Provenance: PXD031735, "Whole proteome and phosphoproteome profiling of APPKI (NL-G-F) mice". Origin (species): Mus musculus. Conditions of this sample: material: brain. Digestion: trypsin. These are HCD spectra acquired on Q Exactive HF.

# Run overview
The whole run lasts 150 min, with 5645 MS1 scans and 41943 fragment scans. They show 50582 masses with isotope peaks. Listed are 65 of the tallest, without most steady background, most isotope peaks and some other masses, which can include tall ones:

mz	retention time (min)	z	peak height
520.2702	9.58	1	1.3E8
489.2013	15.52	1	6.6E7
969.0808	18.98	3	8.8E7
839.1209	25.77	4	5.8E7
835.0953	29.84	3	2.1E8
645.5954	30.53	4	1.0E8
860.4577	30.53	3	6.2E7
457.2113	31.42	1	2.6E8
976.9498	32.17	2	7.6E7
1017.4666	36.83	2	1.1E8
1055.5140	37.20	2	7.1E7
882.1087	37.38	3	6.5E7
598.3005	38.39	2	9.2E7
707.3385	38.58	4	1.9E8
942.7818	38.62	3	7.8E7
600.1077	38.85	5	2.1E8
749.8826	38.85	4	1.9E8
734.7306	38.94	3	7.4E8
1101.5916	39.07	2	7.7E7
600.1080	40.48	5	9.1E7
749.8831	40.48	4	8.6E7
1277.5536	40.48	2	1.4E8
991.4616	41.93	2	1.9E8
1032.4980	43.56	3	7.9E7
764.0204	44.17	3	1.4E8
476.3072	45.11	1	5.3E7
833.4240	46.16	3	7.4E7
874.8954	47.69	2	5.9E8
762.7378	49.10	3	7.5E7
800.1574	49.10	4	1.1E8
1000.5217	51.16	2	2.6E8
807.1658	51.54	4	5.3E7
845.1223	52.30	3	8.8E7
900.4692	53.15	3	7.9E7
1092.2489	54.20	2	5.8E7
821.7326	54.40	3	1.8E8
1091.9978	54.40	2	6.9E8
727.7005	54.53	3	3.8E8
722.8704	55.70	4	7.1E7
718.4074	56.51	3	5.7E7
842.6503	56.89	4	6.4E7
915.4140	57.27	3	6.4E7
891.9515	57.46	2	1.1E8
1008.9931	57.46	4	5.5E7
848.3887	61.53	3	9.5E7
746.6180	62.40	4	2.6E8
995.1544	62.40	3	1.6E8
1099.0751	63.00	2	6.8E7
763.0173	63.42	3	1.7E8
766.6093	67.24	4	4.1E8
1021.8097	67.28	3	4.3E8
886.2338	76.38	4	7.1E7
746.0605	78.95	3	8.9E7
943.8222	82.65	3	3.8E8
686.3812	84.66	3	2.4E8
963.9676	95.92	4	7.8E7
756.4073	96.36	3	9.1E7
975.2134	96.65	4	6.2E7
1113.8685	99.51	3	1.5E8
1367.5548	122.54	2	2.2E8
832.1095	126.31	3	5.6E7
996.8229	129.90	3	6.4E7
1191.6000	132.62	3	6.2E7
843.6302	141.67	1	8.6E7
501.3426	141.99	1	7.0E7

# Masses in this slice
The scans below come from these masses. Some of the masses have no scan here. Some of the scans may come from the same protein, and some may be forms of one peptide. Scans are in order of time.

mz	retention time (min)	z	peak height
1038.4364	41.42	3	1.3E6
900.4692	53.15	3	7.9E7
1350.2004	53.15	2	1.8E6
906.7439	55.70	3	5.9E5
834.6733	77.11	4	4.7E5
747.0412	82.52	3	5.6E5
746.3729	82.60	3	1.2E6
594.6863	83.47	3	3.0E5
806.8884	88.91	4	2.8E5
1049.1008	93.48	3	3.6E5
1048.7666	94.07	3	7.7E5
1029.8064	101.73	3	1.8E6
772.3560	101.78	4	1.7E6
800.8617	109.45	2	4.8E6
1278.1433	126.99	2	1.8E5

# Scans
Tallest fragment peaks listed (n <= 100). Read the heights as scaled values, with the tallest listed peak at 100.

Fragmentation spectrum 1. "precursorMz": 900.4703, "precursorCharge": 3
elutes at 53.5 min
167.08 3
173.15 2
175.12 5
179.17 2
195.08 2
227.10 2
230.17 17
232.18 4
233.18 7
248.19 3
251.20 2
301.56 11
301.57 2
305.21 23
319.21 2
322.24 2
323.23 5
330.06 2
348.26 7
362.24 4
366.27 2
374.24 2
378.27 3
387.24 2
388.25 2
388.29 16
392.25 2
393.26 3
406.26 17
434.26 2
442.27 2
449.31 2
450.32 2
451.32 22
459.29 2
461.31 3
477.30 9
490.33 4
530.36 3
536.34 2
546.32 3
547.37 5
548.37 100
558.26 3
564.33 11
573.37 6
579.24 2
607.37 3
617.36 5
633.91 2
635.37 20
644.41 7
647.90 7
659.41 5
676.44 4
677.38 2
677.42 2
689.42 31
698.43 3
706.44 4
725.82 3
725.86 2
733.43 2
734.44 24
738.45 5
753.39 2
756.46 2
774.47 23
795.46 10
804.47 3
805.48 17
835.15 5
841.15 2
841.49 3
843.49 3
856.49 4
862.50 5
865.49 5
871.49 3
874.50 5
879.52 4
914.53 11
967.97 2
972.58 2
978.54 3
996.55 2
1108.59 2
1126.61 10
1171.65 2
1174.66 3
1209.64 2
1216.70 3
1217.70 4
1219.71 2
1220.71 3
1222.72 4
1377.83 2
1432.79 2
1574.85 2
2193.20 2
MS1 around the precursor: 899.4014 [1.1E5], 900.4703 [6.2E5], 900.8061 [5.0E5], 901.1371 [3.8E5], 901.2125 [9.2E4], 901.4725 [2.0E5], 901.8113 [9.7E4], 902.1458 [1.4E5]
Ranking:
- (tmtpro)-TASAVAGK(tmtpro)T(ph)PDAS(ph)PEPK(tmtpro), 0.99
Source protein: 26S proteasome non-ATPase regulatory subunit 1 (Psmd1, Q3TXS7)
Peak labels:
m/z 227.10: int(PE)
m/z 305.21: whole tag
m/z 378.27: a1
m/z 406.26: b1
m/z 449.31: a2
m/z 451.32: y1
m/z 459.29: b2-H2O
m/z 477.30: b2
m/z 490.33: int(GK(tmtpro))
m/z 530.36: y2-H2O
m/z 536.34: a3
m/z 546.32: b3-H2O
m/z 548.37: y2
m/z 564.33: b3
m/z 607.37: a4
m/z 617.36: b4-H2O
m/z 635.37: b4
m/z 647.90: b8²⁺
m/z 659.41: y3-H2O
m/z 677.42: y3
m/z 689.42: b9-H3PO4²⁺
m/z 706.44: a5
m/z 734.44: b5
m/z 756.46: y4-H2O
m/z 774.47: y4
m/z 795.46: b11-H3PO4²⁺
m/z 805.48: b6
m/z 843.49: y5-H3PO4
m/z 862.50: b7
m/z 914.53: y6-H3PO4
m/z 1126.61: y8-H3PO4
m/z 1377.83: b9-H3PO4

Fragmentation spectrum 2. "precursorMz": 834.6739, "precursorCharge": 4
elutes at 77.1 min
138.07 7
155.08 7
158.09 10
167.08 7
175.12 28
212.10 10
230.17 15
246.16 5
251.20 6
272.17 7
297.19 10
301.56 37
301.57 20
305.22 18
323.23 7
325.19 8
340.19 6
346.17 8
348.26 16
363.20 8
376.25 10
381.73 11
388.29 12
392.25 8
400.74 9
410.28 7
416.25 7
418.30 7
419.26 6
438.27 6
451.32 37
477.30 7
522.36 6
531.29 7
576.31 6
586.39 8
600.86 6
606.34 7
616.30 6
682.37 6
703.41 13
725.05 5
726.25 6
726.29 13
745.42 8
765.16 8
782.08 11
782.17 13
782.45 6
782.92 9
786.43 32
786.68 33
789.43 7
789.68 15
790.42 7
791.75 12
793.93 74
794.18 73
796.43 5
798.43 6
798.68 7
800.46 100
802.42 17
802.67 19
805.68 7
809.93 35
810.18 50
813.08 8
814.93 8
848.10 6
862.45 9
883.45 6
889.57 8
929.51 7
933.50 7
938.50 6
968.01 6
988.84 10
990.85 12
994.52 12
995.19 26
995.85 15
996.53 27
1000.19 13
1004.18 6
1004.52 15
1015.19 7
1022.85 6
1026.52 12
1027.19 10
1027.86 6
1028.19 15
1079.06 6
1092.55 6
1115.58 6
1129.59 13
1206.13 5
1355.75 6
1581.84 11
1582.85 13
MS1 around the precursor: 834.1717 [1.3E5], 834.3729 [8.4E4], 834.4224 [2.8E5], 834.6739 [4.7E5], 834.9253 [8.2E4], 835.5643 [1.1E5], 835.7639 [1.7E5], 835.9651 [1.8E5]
Ranking:
- (tmtpro)-ATERPM(ox)AQHSS(ph)RPELLEAEPGGLLTSR with an M+2 precursor, 0.50
- (tmtpro)-ATERPM(ox)AQHS(ph)SRPELLEAEPGGLLTSR with an M+2 precursor, 0.45
Source protein: Transmembrane protein 25 (Tmem25, Q9DCF1)
Peak labels (first sequence):
m/z 158.09: y1-NH3
m/z 175.12: y1
m/z 212.10: int(PGG)
m/z 305.22: whole tag
m/z 325.19: int(PGGL)
m/z 340.19: int(PEL)
m/z 346.17: y3-NH3
m/z 348.26: a1
m/z 363.20: y3
m/z 376.25: b1
m/z 381.73: b4²⁺
m/z 400.74: y8²⁺
m/z 438.27: int(PGGLL)
m/z 477.30: b2
m/z 606.34: b3
m/z 703.41: y7
m/z 745.42: b4-NH3
m/z 782.45: y8-H2O
m/z 782.92: y15-NH3²⁺
m/z 800.46: y8
m/z 929.51: y9
m/z 1115.58: y21-H3PO4²⁺
m/z 1129.59: y11
m/z 1355.75: y13
m/z 1581.84: y15
m/z 1582.85: y15 iso1

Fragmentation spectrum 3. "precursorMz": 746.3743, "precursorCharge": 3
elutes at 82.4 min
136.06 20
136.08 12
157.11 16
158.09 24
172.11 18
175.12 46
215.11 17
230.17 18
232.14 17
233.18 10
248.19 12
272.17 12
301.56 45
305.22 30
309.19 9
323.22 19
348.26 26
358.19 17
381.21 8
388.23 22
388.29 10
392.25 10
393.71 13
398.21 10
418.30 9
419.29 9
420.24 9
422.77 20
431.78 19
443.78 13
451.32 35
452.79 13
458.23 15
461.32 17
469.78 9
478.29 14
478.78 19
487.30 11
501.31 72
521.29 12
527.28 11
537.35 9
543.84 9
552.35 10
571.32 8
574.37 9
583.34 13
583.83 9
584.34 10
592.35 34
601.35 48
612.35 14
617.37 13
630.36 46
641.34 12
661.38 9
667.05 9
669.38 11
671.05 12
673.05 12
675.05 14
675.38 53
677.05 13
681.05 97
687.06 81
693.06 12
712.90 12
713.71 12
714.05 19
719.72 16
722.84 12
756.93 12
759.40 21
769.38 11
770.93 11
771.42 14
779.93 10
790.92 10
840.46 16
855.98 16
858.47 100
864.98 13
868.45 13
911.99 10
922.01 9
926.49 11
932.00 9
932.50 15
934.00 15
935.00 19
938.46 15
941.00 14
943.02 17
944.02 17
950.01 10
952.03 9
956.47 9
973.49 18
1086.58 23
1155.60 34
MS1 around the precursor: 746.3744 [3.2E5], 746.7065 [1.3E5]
Ranking:
- (tmtpro)-RSS(ph)IRS(ph)IDVEELGVGR, 0.75
- (tmtpro)-RS(ph)SIRS(ph)IDVEELGVGR, 0.20
Source protein: Small G protein signaling modulator 2 (Sgsm2, Q80U12)
Peak labels (first sequence):
m/z 157.11: y1-H2O
m/z 158.09: y1-NH3
m/z 175.12: y1
m/z 215.11: y2-NH3
m/z 232.14: y2
m/z 305.22: whole tag
m/z 309.19: b3-H3PO4²⁺
m/z 388.23: y4
m/z 443.78: b5-H3PO4²⁺
m/z 461.32: b1
m/z 501.31: y5
m/z 527.28: b6-H3PO4²⁺
m/z 612.35: y6-H2O
m/z 617.37: b3-H3PO4
m/z 630.36: y6
m/z 641.34: b8-H3PO4²⁺
m/z 712.90: y13-H3PO4²⁺
m/z 713.71: precursor-H3PO4³⁺
m/z 714.05: precursor-H3PO4³⁺ iso1
m/z 759.40: y7
m/z 840.46: y8-H2O
m/z 858.47: y8
m/z 956.47: y9-NH3
m/z 973.49: y9
m/z 1086.58: y10
m/z 1155.60: y11-H3PO4

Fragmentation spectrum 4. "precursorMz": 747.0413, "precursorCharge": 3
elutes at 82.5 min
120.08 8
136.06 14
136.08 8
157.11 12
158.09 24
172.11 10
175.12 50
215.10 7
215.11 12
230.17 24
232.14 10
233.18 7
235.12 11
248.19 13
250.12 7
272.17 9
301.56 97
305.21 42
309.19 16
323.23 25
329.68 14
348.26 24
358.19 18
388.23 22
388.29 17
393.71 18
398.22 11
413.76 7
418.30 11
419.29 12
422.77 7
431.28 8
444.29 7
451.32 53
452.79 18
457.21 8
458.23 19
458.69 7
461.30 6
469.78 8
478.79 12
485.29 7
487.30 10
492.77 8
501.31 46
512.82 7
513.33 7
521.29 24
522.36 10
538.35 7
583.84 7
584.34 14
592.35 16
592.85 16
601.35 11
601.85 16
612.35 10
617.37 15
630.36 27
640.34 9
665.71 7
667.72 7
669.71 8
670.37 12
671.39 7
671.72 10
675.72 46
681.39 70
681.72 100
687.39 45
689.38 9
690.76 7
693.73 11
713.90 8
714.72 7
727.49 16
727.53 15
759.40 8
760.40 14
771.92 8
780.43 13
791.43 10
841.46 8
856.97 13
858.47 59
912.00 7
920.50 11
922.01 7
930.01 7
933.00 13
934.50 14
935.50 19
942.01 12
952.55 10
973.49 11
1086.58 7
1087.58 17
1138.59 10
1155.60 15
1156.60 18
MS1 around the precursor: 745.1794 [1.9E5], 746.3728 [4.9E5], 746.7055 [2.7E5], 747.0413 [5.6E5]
Ranking:
- (tmtpro)-RSS(ph)IRS(ph)IDVEELGVGR with an M+2 precursor, 0.70
- (tmtpro)-RS(ph)SIRS(ph)IDVEELGVGR with an M+2 precursor, 0.30
Source protein: Small G protein signaling modulator 2 (Sgsm2, Q80U12)
Peak labels (first sequence):
m/z 157.11: y1-H2O
m/z 158.09: y1-NH3
m/z 175.12: y1
m/z 215.11: y2-NH3
m/z 232.14: y2
m/z 305.21: whole tag
m/z 309.19: b3-H3PO4²⁺
m/z 388.23: y4
m/z 492.77: b5²⁺
m/z 501.31: y5
m/z 612.35: y6-H2O
m/z 617.37: b3-H3PO4
m/z 630.36: y6
m/z 759.40: y7
m/z 760.40: y7 iso1
m/z 858.47: y8
m/z 973.49: y9
m/z 1086.58: y10
m/z 1087.58: y10 iso1
m/z 1155.60: y11-H3PO4
m/z 1156.60: y11-H3PO4 iso1

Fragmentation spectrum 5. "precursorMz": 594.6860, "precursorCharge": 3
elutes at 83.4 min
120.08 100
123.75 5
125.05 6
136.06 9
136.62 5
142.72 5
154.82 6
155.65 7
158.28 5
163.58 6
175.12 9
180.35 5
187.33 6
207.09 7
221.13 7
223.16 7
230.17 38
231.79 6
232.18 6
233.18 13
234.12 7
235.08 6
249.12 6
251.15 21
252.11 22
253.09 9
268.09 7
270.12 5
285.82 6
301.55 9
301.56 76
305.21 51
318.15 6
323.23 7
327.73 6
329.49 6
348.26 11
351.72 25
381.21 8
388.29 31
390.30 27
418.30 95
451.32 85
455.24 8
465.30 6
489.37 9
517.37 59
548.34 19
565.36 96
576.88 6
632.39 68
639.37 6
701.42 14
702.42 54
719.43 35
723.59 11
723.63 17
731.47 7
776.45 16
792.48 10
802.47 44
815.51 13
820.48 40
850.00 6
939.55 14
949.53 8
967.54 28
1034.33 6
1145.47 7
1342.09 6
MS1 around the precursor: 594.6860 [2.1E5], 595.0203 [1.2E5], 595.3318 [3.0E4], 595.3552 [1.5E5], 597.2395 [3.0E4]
Ranking:
- (tmtpro)-LVN(deam)STFLHNK(tmtpro), 0.99
Source protein: Synaptic vesicle glycoprotein 2A (Sv2a, Q9JIS5)
Peak labels:
m/z 120.08: imm F
m/z 221.13: int(TF-CO)
m/z 223.16: int(LH-CO)
m/z 249.12: int(TF)
m/z 251.15: int(LH)
m/z 252.11: int(HN)
m/z 305.21: whole tag
m/z 351.72: y3²⁺
m/z 390.30: a1
m/z 418.30: b1
m/z 451.32: y1
m/z 489.37: a2
m/z 517.37: b2
m/z 548.34: y2-NH3
m/z 565.36: y2
m/z 632.39: b3
m/z 701.42: b4-H2O
m/z 702.42: y3
m/z 719.43: b4
m/z 792.48: a5
m/z 802.47: b5-H2O
m/z 815.51: y4
m/z 820.48: b5
m/z 939.55: a6
m/z 949.53: b6-H2O
m/z 967.54: b6

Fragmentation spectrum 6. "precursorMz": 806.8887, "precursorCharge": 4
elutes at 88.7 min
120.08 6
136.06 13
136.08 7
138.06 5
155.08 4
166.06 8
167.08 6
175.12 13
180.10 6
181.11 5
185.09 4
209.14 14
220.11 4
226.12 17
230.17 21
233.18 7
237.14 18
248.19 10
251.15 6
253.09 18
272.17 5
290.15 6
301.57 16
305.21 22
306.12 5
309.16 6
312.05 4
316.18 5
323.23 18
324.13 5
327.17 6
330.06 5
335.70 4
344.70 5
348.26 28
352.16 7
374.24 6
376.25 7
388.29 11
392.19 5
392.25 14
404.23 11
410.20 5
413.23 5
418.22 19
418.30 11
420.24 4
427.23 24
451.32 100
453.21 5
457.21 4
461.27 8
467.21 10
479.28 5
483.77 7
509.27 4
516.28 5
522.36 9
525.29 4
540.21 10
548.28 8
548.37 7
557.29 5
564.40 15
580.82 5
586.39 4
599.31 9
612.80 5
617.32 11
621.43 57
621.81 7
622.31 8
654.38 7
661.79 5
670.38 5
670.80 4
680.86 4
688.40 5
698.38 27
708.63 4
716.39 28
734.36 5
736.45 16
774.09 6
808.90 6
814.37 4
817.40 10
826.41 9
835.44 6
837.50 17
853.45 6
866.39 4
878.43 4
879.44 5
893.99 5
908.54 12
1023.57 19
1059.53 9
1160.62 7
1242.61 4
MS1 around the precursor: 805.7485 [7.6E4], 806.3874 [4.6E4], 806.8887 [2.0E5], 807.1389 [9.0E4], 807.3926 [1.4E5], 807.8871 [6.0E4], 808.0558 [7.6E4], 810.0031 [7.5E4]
Ranking:
- (tmtpro)-YSVLQQHAEADGVEALDS(ph)TS(ph)HAK(tmtpro), 0.45
- (tmtpro)-YSVLQQHAEADGVEALDST(ph)S(ph)HAK(tmtpro), 0.30
- (tmtpro)-YSVLQQHAEADGVEALDS(ph)T(ph)SHAK(tmtpro), 0.10
Source protein: Sortilin (Sort1, Q6PHU5)
Peak labels (first sequence):
m/z 136.08: imm Y
m/z 305.21: whole tag
m/z 451.32: y1
m/z 522.36: y2
m/z 580.82: b7²⁺
m/z 612.80: y8-H3PO4²⁺
m/z 654.38: b3
m/z 661.79: y8²⁺
m/z 680.86: b9²⁺
m/z 716.39: b10²⁺
m/z 826.41: y4
m/z 1023.57: b6
m/z 1160.62: b7

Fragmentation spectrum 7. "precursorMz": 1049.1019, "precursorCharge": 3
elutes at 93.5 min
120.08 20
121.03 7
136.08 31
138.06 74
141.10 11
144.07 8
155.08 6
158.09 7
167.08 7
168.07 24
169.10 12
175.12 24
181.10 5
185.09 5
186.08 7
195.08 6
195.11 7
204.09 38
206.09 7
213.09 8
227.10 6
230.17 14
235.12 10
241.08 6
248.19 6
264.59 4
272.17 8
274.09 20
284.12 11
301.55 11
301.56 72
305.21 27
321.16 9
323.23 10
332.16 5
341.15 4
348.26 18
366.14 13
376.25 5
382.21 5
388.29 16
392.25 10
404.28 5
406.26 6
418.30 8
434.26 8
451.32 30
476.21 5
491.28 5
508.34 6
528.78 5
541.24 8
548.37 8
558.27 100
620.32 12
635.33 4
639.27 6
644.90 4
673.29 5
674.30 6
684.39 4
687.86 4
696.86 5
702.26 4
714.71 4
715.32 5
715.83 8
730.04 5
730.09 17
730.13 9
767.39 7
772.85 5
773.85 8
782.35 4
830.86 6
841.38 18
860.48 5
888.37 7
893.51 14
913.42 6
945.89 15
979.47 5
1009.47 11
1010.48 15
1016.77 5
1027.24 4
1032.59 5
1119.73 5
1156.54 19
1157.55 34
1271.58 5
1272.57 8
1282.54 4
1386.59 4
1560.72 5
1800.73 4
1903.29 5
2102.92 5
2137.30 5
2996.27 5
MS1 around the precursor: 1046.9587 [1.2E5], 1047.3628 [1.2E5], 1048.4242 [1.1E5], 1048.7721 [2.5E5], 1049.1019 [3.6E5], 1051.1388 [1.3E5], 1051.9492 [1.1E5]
Ranking:
- (tmtpro)-SYS(ph)RFEEEDDDDDFPAPADGYYR with an M+2 precursor, 0.95
Source protein: Synaptic vesicle glycoprotein 2A (Sv2a, Q9JIS5)
Peak labels:
m/z 120.08: imm F
m/z 136.08: imm Y
m/z 158.09: y1-NH3
m/z 175.12: y1
m/z 284.12: int(PAD)
m/z 305.21: whole tag
m/z 321.16: y2-NH3
m/z 341.15: int(PADG)
m/z 392.25: b1
m/z 528.78: b6-H3PO4²⁺
m/z 541.24: y4-NH3
m/z 558.27: y4
m/z 673.29: y5
m/z 674.30: y5 iso1
m/z 772.85: b10-H3PO4²⁺
m/z 841.38: y7
m/z 1009.47: y9
m/z 1010.48: y9 iso1
m/z 1156.54: y10
m/z 1157.55: y10 iso1
m/z 1271.58: y11
m/z 1386.59: y12

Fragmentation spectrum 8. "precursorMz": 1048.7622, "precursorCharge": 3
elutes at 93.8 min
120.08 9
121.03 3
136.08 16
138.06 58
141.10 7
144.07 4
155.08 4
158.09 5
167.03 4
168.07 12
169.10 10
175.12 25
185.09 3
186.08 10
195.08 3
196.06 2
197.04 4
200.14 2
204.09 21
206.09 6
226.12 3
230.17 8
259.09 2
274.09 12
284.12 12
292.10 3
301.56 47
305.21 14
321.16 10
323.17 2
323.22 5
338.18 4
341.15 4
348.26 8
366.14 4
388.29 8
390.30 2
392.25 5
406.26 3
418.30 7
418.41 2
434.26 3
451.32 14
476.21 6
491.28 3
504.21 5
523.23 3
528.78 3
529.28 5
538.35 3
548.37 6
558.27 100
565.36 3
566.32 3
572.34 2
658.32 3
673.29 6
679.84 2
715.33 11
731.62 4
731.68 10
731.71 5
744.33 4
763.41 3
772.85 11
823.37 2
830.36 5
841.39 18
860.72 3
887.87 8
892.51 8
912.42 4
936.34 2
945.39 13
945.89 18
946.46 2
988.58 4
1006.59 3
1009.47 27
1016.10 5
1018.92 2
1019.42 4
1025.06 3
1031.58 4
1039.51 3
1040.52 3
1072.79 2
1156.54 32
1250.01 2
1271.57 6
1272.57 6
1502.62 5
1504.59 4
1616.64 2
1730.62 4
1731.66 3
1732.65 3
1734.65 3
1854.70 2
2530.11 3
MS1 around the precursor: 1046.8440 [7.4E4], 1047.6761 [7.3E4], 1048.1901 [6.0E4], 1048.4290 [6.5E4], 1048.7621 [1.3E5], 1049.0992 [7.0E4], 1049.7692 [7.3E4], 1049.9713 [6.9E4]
Ranking:
- (tmtpro)-SYS(ph)RFEEEDDDDDFPAPADGYYR with an M+1 precursor, 0.95
- (tmtpro)-S(ph)YSRFEEEDDDDDFPAPADGYYR with an M+1 precursor, 0.05
Source protein: Synaptic vesicle glycoprotein 2A (Sv2a, Q9JIS5)
Peak labels (first sequence):
m/z 120.08: imm F
m/z 136.08: imm Y
m/z 141.10: int(PA-CO)
m/z 158.09: y1-NH3
m/z 169.10: int(PA)
m/z 175.12: y1
m/z 259.09: int(EE)
m/z 284.12: int(PAD)
m/z 305.21: whole tag
m/z 321.16: y2-NH3
m/z 338.18: y2
m/z 341.15: int(PADG)
m/z 392.25: b1
m/z 504.21: int(PADGY)
m/z 528.78: b6-H3PO4²⁺
m/z 529.28: b6-H3PO4²⁺ iso1
m/z 558.27: y4
m/z 673.29: y5
m/z 715.33: b9-H3PO4²⁺
m/z 744.33: y6
m/z 772.85: b10-H3PO4²⁺
m/z 823.37: y7-H2O
m/z 830.36: b11-H3PO4²⁺
m/z 841.39: y7
m/z 887.87: b12-H3PO4²⁺
m/z 912.42: y8
m/z 945.39: b13-H3PO4²⁺
m/z 945.89: b13-H3PO4²⁺ iso1
m/z 1009.47: y9
m/z 1018.92: b14-H3PO4²⁺
m/z 1019.42: b14-H3PO4²⁺ iso1
m/z 1156.54: y10
m/z 1271.57: y11
m/z 1272.57: y11 iso1
m/z 1616.64: y14
m/z 1854.70: b12-H2O

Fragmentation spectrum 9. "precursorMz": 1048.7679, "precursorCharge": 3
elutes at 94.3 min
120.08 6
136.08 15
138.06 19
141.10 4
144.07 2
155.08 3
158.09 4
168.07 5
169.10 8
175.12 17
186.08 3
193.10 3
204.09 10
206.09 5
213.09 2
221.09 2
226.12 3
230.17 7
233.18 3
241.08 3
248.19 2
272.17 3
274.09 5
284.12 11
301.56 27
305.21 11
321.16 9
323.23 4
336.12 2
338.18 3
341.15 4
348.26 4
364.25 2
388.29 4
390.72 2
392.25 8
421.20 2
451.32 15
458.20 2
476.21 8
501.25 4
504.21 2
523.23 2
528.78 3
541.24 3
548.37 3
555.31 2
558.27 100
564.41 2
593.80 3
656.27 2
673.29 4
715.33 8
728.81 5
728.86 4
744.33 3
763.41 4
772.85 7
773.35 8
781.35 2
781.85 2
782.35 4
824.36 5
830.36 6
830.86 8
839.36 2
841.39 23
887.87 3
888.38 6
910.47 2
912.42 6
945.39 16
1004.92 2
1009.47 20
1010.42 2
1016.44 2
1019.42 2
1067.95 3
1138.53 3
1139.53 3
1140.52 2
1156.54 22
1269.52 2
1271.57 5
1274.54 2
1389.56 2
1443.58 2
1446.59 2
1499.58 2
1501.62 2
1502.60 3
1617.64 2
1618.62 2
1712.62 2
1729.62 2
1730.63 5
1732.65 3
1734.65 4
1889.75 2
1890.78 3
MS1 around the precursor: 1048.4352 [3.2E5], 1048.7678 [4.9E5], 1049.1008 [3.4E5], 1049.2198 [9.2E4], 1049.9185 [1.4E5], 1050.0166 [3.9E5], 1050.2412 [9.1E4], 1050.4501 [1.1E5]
Ranking:
- (tmtpro)-SYS(ph)RFEEEDDDDDFPAPADGYYR with an M+1 precursor, 0.98
Source protein: Synaptic vesicle glycoprotein 2A (Sv2a, Q9JIS5)
Peak labels:
m/z 120.08: imm F
m/z 136.08: imm Y
m/z 141.10: int(PA-CO)
m/z 158.09: y1-NH3
m/z 169.10: int(PA)
m/z 175.12: y1
m/z 193.10: int(GY-CO)
m/z 221.09: int(GY)
m/z 284.12: int(PAD)
m/z 305.21: whole tag
m/z 321.16: y2-NH3
m/z 336.12: int(DGY)
m/z 338.18: y2
m/z 341.15: int(PADG)
m/z 364.25: a1
m/z 390.72: b4-H3PO4²⁺
m/z 392.25: b1
m/z 421.20: y7²⁺
m/z 501.25: y3
m/z 504.21: int(PADGY)
m/z 528.78: b6-H3PO4²⁺
m/z 541.24: y4-NH3
m/z 555.31: b2
m/z 558.27: y4
m/z 656.27: y5-NH3
m/z 673.29: y5
m/z 715.33: b9-H3PO4²⁺
m/z 744.33: y6
m/z 772.85: b10-H3PO4²⁺
m/z 773.35: b10-H3PO4²⁺ iso1
m/z 824.36: y7-NH3
m/z 830.36: b11-H3PO4²⁺
m/z 830.86: b11-H3PO4²⁺ iso1
m/z 841.39: y7
m/z 887.87: b12-H3PO4²⁺
m/z 888.38: b12-H3PO4²⁺ iso1
m/z 912.42: y8
m/z 945.39: b13-H3PO4²⁺
m/z 1009.47: y9
m/z 1138.53: y10-H2O
m/z 1139.53: y10-H2O iso1
m/z 1156.54: y10
m/z 1271.57: y11
m/z 1501.62: y13
m/z 1889.75: b13-H3PO4

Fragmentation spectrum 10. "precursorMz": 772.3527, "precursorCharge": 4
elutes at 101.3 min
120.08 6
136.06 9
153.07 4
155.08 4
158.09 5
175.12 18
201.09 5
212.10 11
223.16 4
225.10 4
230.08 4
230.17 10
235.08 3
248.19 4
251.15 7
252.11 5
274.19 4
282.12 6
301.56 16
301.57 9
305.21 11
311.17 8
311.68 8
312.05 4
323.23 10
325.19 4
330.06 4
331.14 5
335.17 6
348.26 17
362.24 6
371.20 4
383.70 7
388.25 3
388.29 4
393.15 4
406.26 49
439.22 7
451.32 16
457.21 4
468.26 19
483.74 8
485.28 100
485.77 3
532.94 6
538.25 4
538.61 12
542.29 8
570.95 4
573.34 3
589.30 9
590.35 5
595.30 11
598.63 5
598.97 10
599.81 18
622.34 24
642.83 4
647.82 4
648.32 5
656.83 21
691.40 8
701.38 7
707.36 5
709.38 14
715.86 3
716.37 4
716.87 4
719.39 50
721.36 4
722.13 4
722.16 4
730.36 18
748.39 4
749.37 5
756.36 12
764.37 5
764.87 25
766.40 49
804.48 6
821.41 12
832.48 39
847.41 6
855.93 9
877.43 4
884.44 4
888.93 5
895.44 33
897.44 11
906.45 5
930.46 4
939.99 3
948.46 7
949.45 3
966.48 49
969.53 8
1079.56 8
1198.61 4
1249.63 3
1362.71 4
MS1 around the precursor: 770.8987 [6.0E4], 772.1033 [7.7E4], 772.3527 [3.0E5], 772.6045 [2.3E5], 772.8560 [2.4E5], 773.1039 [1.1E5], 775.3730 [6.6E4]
Ranking:
- (tmtpro)-TPSELHNDNFS(ph)LS(ph)TIAEGSHPNVR, 0.60
- (tmtpro)-TPSELHNDNFS(ph)LST(ph)IAEGSHPNVR, 0.35
Source protein: Chondroitin sulfate proteoglycan 5 (Cspg5, Q71M36)
Peak labels (first sequence):
m/z 120.08: imm F
m/z 158.09: y1-NH3
m/z 175.12: y1
m/z 201.09: int(AE)
m/z 212.10: int(PN)
m/z 223.16: int(LH-CO)
m/z 225.10: int(SH)
m/z 230.08: int(ND)
m/z 251.15: int(LH)
m/z 252.11: int(HN)
m/z 274.19: y2
m/z 282.12: int(GSH)
m/z 305.21: whole tag
m/z 311.17: int(PNV)
m/z 311.68: y5²⁺
m/z 371.20: y3-NH3
m/z 383.70: y7²⁺
m/z 406.26: b1
m/z 439.22: y8-H2O²⁺
m/z 468.26: y4-NH3
m/z 483.74: y9²⁺
m/z 485.28: y4
m/z 542.29: b7²⁺
m/z 590.35: b3
m/z 599.81: b8²⁺
m/z 622.34: y5
m/z 647.82: b9-H2O²⁺
m/z 648.32: b9-NH3²⁺
m/z 656.83: b9²⁺
m/z 691.40: a4
m/z 701.38: b4-H2O
m/z 709.38: y6
m/z 719.39: b4
m/z 721.36: b10-H2O²⁺
m/z 730.36: b10²⁺
m/z 748.39: y7-H2O
m/z 749.37: y7-NH3
m/z 764.87: b11-H3PO4²⁺
m/z 766.40: y7
m/z 804.48: a5
m/z 821.41: b12-H3PO4²⁺
m/z 832.48: b5
m/z 877.43: y8-H2O
m/z 895.44: y8
m/z 948.46: y9-H2O
m/z 949.45: y9-NH3
m/z 966.48: y9
m/z 969.53: b6
m/z 1079.56: y10
m/z 1198.61: b8
m/z 1249.63: y12-H3PO4
m/z 1362.71: y13-H3PO4

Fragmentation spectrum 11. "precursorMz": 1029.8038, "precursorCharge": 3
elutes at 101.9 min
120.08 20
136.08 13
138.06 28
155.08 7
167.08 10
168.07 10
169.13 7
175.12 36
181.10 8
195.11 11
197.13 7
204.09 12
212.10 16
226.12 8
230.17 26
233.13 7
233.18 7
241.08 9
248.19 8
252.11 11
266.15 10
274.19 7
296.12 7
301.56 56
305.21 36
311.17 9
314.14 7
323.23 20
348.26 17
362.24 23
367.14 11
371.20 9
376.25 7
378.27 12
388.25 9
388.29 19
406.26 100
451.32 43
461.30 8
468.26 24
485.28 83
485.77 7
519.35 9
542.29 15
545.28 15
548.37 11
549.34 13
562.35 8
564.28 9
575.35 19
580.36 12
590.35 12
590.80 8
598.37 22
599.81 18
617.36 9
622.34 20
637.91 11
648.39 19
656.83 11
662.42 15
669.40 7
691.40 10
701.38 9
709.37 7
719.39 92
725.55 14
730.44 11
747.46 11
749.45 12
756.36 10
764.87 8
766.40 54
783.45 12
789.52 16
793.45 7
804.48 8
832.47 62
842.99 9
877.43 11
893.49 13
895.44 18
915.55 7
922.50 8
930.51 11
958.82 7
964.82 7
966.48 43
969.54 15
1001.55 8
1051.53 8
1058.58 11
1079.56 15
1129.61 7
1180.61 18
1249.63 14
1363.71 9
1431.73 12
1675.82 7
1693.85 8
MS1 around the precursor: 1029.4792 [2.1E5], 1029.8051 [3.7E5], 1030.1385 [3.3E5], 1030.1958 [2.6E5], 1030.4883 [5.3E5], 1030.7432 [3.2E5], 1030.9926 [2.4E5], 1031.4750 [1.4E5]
Ranking:
- (tmtpro)-TPSELHNDNFS(ph)LS(ph)TIAEGSHPNVR with an M+1 precursor, 0.95
Source protein: Chondroitin sulfate proteoglycan 5 (Cspg5, Q71M36)
Peak labels:
m/z 120.08: imm F
m/z 175.12: y1
m/z 212.10: int(PN)
m/z 252.11: int(HN)
m/z 274.19: y2
m/z 296.12: int(PSE-H2O)
m/z 305.21: whole tag
m/z 311.17: int(PNV)
m/z 314.14: int(PSE)
m/z 367.14: int(HND)
m/z 371.20: y3-NH3
m/z 378.27: a1
m/z 406.26: b1
m/z 468.26: y4-NH3
m/z 485.28: y4
m/z 542.29: b7²⁺
m/z 562.35: a3
m/z 564.28: int(PSELH)
m/z 590.35: b3
m/z 599.81: b8²⁺
m/z 622.34: y5
m/z 656.83: b9²⁺
m/z 691.40: a4
m/z 701.38: b4-H2O
m/z 709.37: y6
m/z 719.39: b4
m/z 764.87: b11-H3PO4²⁺
m/z 766.40: y7
m/z 804.48: a5
m/z 832.47: b5
m/z 877.43: y8-H2O
m/z 895.44: y8
m/z 966.48: y9
m/z 969.54: b6
m/z 1079.56: y10
m/z 1180.61: y11
m/z 1249.63: y12-H3PO4

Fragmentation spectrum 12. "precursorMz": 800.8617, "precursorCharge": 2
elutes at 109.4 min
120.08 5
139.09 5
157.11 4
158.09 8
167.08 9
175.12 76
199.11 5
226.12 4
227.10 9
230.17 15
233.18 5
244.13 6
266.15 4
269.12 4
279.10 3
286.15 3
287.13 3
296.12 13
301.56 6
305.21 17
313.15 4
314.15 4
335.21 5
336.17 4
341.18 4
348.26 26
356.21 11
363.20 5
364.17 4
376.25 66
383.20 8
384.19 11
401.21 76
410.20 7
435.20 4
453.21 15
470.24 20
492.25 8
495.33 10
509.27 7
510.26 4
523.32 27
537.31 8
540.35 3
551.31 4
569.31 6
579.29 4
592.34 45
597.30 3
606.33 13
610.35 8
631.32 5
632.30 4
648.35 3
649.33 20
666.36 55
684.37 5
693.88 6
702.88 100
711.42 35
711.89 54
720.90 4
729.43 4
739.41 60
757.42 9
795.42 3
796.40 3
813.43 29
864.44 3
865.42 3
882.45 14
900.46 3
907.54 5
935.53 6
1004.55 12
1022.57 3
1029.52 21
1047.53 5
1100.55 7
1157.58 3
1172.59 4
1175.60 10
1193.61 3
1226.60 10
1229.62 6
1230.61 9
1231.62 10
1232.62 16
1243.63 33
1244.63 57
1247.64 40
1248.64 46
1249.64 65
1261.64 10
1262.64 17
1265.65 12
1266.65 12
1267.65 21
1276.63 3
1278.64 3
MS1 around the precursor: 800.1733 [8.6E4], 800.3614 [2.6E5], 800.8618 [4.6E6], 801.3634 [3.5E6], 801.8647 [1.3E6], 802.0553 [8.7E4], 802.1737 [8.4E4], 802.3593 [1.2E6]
Ranking:
- (tmtpro)-AFS(ph)FPVS(ph)PER, 0.99
Source protein: Dapper homolog 3 (Dact3, Q0PHV7)
Peak labels:
m/z 120.08: imm F
m/z 157.11: y1-H2O
m/z 158.09: y1-NH3
m/z 175.12: y1
m/z 286.15: y2-H2O
m/z 287.13: y2-NH3
m/z 305.21: whole tag
m/z 348.26: a1
m/z 376.25: b1
m/z 383.20: y3-H2O
m/z 384.19: y3-NH3
m/z 401.21: y3
m/z 470.24: y4-H3PO4
m/z 495.33: a2
m/z 523.32: b2
m/z 569.31: y5-H3PO4
m/z 592.34: b3-H3PO4
m/z 666.36: y6-H3PO4
m/z 739.41: b4-H3PO4
m/z 813.43: y7-H3PO4
m/z 935.53: b6-H3PO4

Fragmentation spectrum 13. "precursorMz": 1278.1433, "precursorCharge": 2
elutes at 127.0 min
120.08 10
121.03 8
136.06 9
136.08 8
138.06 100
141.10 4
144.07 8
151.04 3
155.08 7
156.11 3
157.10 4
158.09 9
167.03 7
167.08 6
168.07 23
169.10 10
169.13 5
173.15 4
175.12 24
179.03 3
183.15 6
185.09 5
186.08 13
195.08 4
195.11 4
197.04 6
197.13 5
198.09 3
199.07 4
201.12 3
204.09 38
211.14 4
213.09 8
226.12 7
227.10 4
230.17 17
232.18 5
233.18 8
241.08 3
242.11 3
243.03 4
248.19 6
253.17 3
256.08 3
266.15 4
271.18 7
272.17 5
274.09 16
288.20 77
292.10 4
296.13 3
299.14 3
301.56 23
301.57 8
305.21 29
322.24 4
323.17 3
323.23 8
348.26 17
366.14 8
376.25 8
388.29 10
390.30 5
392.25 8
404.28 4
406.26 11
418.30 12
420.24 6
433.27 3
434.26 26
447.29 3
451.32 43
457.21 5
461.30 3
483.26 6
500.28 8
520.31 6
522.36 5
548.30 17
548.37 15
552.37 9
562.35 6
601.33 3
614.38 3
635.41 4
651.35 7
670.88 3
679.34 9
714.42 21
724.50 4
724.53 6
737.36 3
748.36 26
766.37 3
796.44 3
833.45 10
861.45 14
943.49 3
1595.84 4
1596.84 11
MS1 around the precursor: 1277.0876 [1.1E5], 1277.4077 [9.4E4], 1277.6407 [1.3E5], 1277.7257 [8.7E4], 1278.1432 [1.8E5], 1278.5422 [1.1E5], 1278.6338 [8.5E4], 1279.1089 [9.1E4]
Ranking:
- (tmtpro)-ENMS(ph)LPSNLQLNDLTPDLR with an M+1 precursor, 0.60
- (tmtpro)-ENMSLPS(ph)NLQLNDLTPDLR with an M+1 precursor, 0.25
Source protein: Transmembrane protein 25 (Tmem25, Q9DCF1)
Peak labels (first sequence):
m/z 158.09: y1-NH3
m/z 175.12: y1
m/z 271.18: y2-NH3
m/z 288.20: y2
m/z 299.14: int(PSN)
m/z 305.21: whole tag
m/z 406.26: a1
m/z 434.26: b1
m/z 483.26: y4-NH3
m/z 500.28: y4
m/z 520.31: a2
m/z 548.30: b2
m/z 601.33: y5
m/z 651.35: a3
m/z 679.34: b3
m/z 714.42: y6
m/z 748.36: b4-H3PO4
m/z 861.45: b5-H3PO4
m/z 943.49: y8
m/z 1595.84: y14
m/z 1596.84: y14 iso1

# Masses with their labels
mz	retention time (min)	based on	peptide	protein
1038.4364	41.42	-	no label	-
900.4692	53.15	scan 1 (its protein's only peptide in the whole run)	(tmtpro)-TASAVAGK(tmtpro)T(ph)PDAS(ph)PEPK(tmtpro)	Psmd1 (rests on one peptide)
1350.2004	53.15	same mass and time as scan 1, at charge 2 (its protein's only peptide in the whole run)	(tmtpro)-TASAVAGK(tmtpro)T(ph)PDAS(ph)PEPK(tmtpro)	Psmd1 (rests on one peptide)
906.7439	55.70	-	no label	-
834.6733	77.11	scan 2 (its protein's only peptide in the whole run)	(tmtpro)-ATERPM(ox)AQHSS(ph)RPELLEAEPGGLLTSR with an M+2 precursor (site uncertain)	Tmem25 (rests on one peptide)
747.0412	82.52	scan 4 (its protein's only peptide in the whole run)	(tmtpro)-RSS(ph)IRS(ph)IDVEELGVGR with an M+2 precursor (site uncertain)	Sgsm2 (rests on one peptide)
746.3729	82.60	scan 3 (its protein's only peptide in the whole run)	(tmtpro)-RSS(ph)IRS(ph)IDVEELGVGR (site uncertain)	Sgsm2 (rests on one peptide)
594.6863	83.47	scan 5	(tmtpro)-LVN(deam)STFLHNK(tmtpro)	Sv2a
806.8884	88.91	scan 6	(tmtpro)-YSVLQQHAEADGVEALDS(ph)TS(ph)HAK(tmtpro) (site uncertain)	Sort1
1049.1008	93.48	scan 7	(tmtpro)-SYS(ph)RFEEEDDDDDFPAPADGYYR with an M+2 precursor	Sv2a
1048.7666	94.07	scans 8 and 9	(tmtpro)-SYS(ph)RFEEEDDDDDFPAPADGYYR with an M+1 precursor	Sv2a
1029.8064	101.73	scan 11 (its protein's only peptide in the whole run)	(tmtpro)-TPSELHNDNFS(ph)LS(ph)TIAEGSHPNVR with an M+1 precursor	Cspg5 (rests on one peptide)
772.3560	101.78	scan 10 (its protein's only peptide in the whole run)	(tmtpro)-TPSELHNDNFS(ph)LS(ph)TIAEGSHPNVR (site uncertain)	Cspg5 (rests on one peptide)
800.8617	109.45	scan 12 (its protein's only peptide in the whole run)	(tmtpro)-AFS(ph)FPVS(ph)PER	Dact3 (rests on one peptide)
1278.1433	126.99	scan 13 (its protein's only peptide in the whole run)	(tmtpro)-ENMS(ph)LPSNLQLNDLTPDLR with an M+1 precursor (site uncertain)	Tmem25 (rests on one peptide)

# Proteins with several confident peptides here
- Scans 2 and 13: 2 peptides of Transmembrane protein 25 (Tmem25, Q9DCF1). These scans cover residues 294-312 and 315-341 of its 365 residues.
- Scans 5, 7, 8 and 9: 2 peptides of Synaptic vesicle glycoprotein 2A (Sv2a, Q9JIS5). These scans cover residues 45-67 and 571-580 of its 742 residues.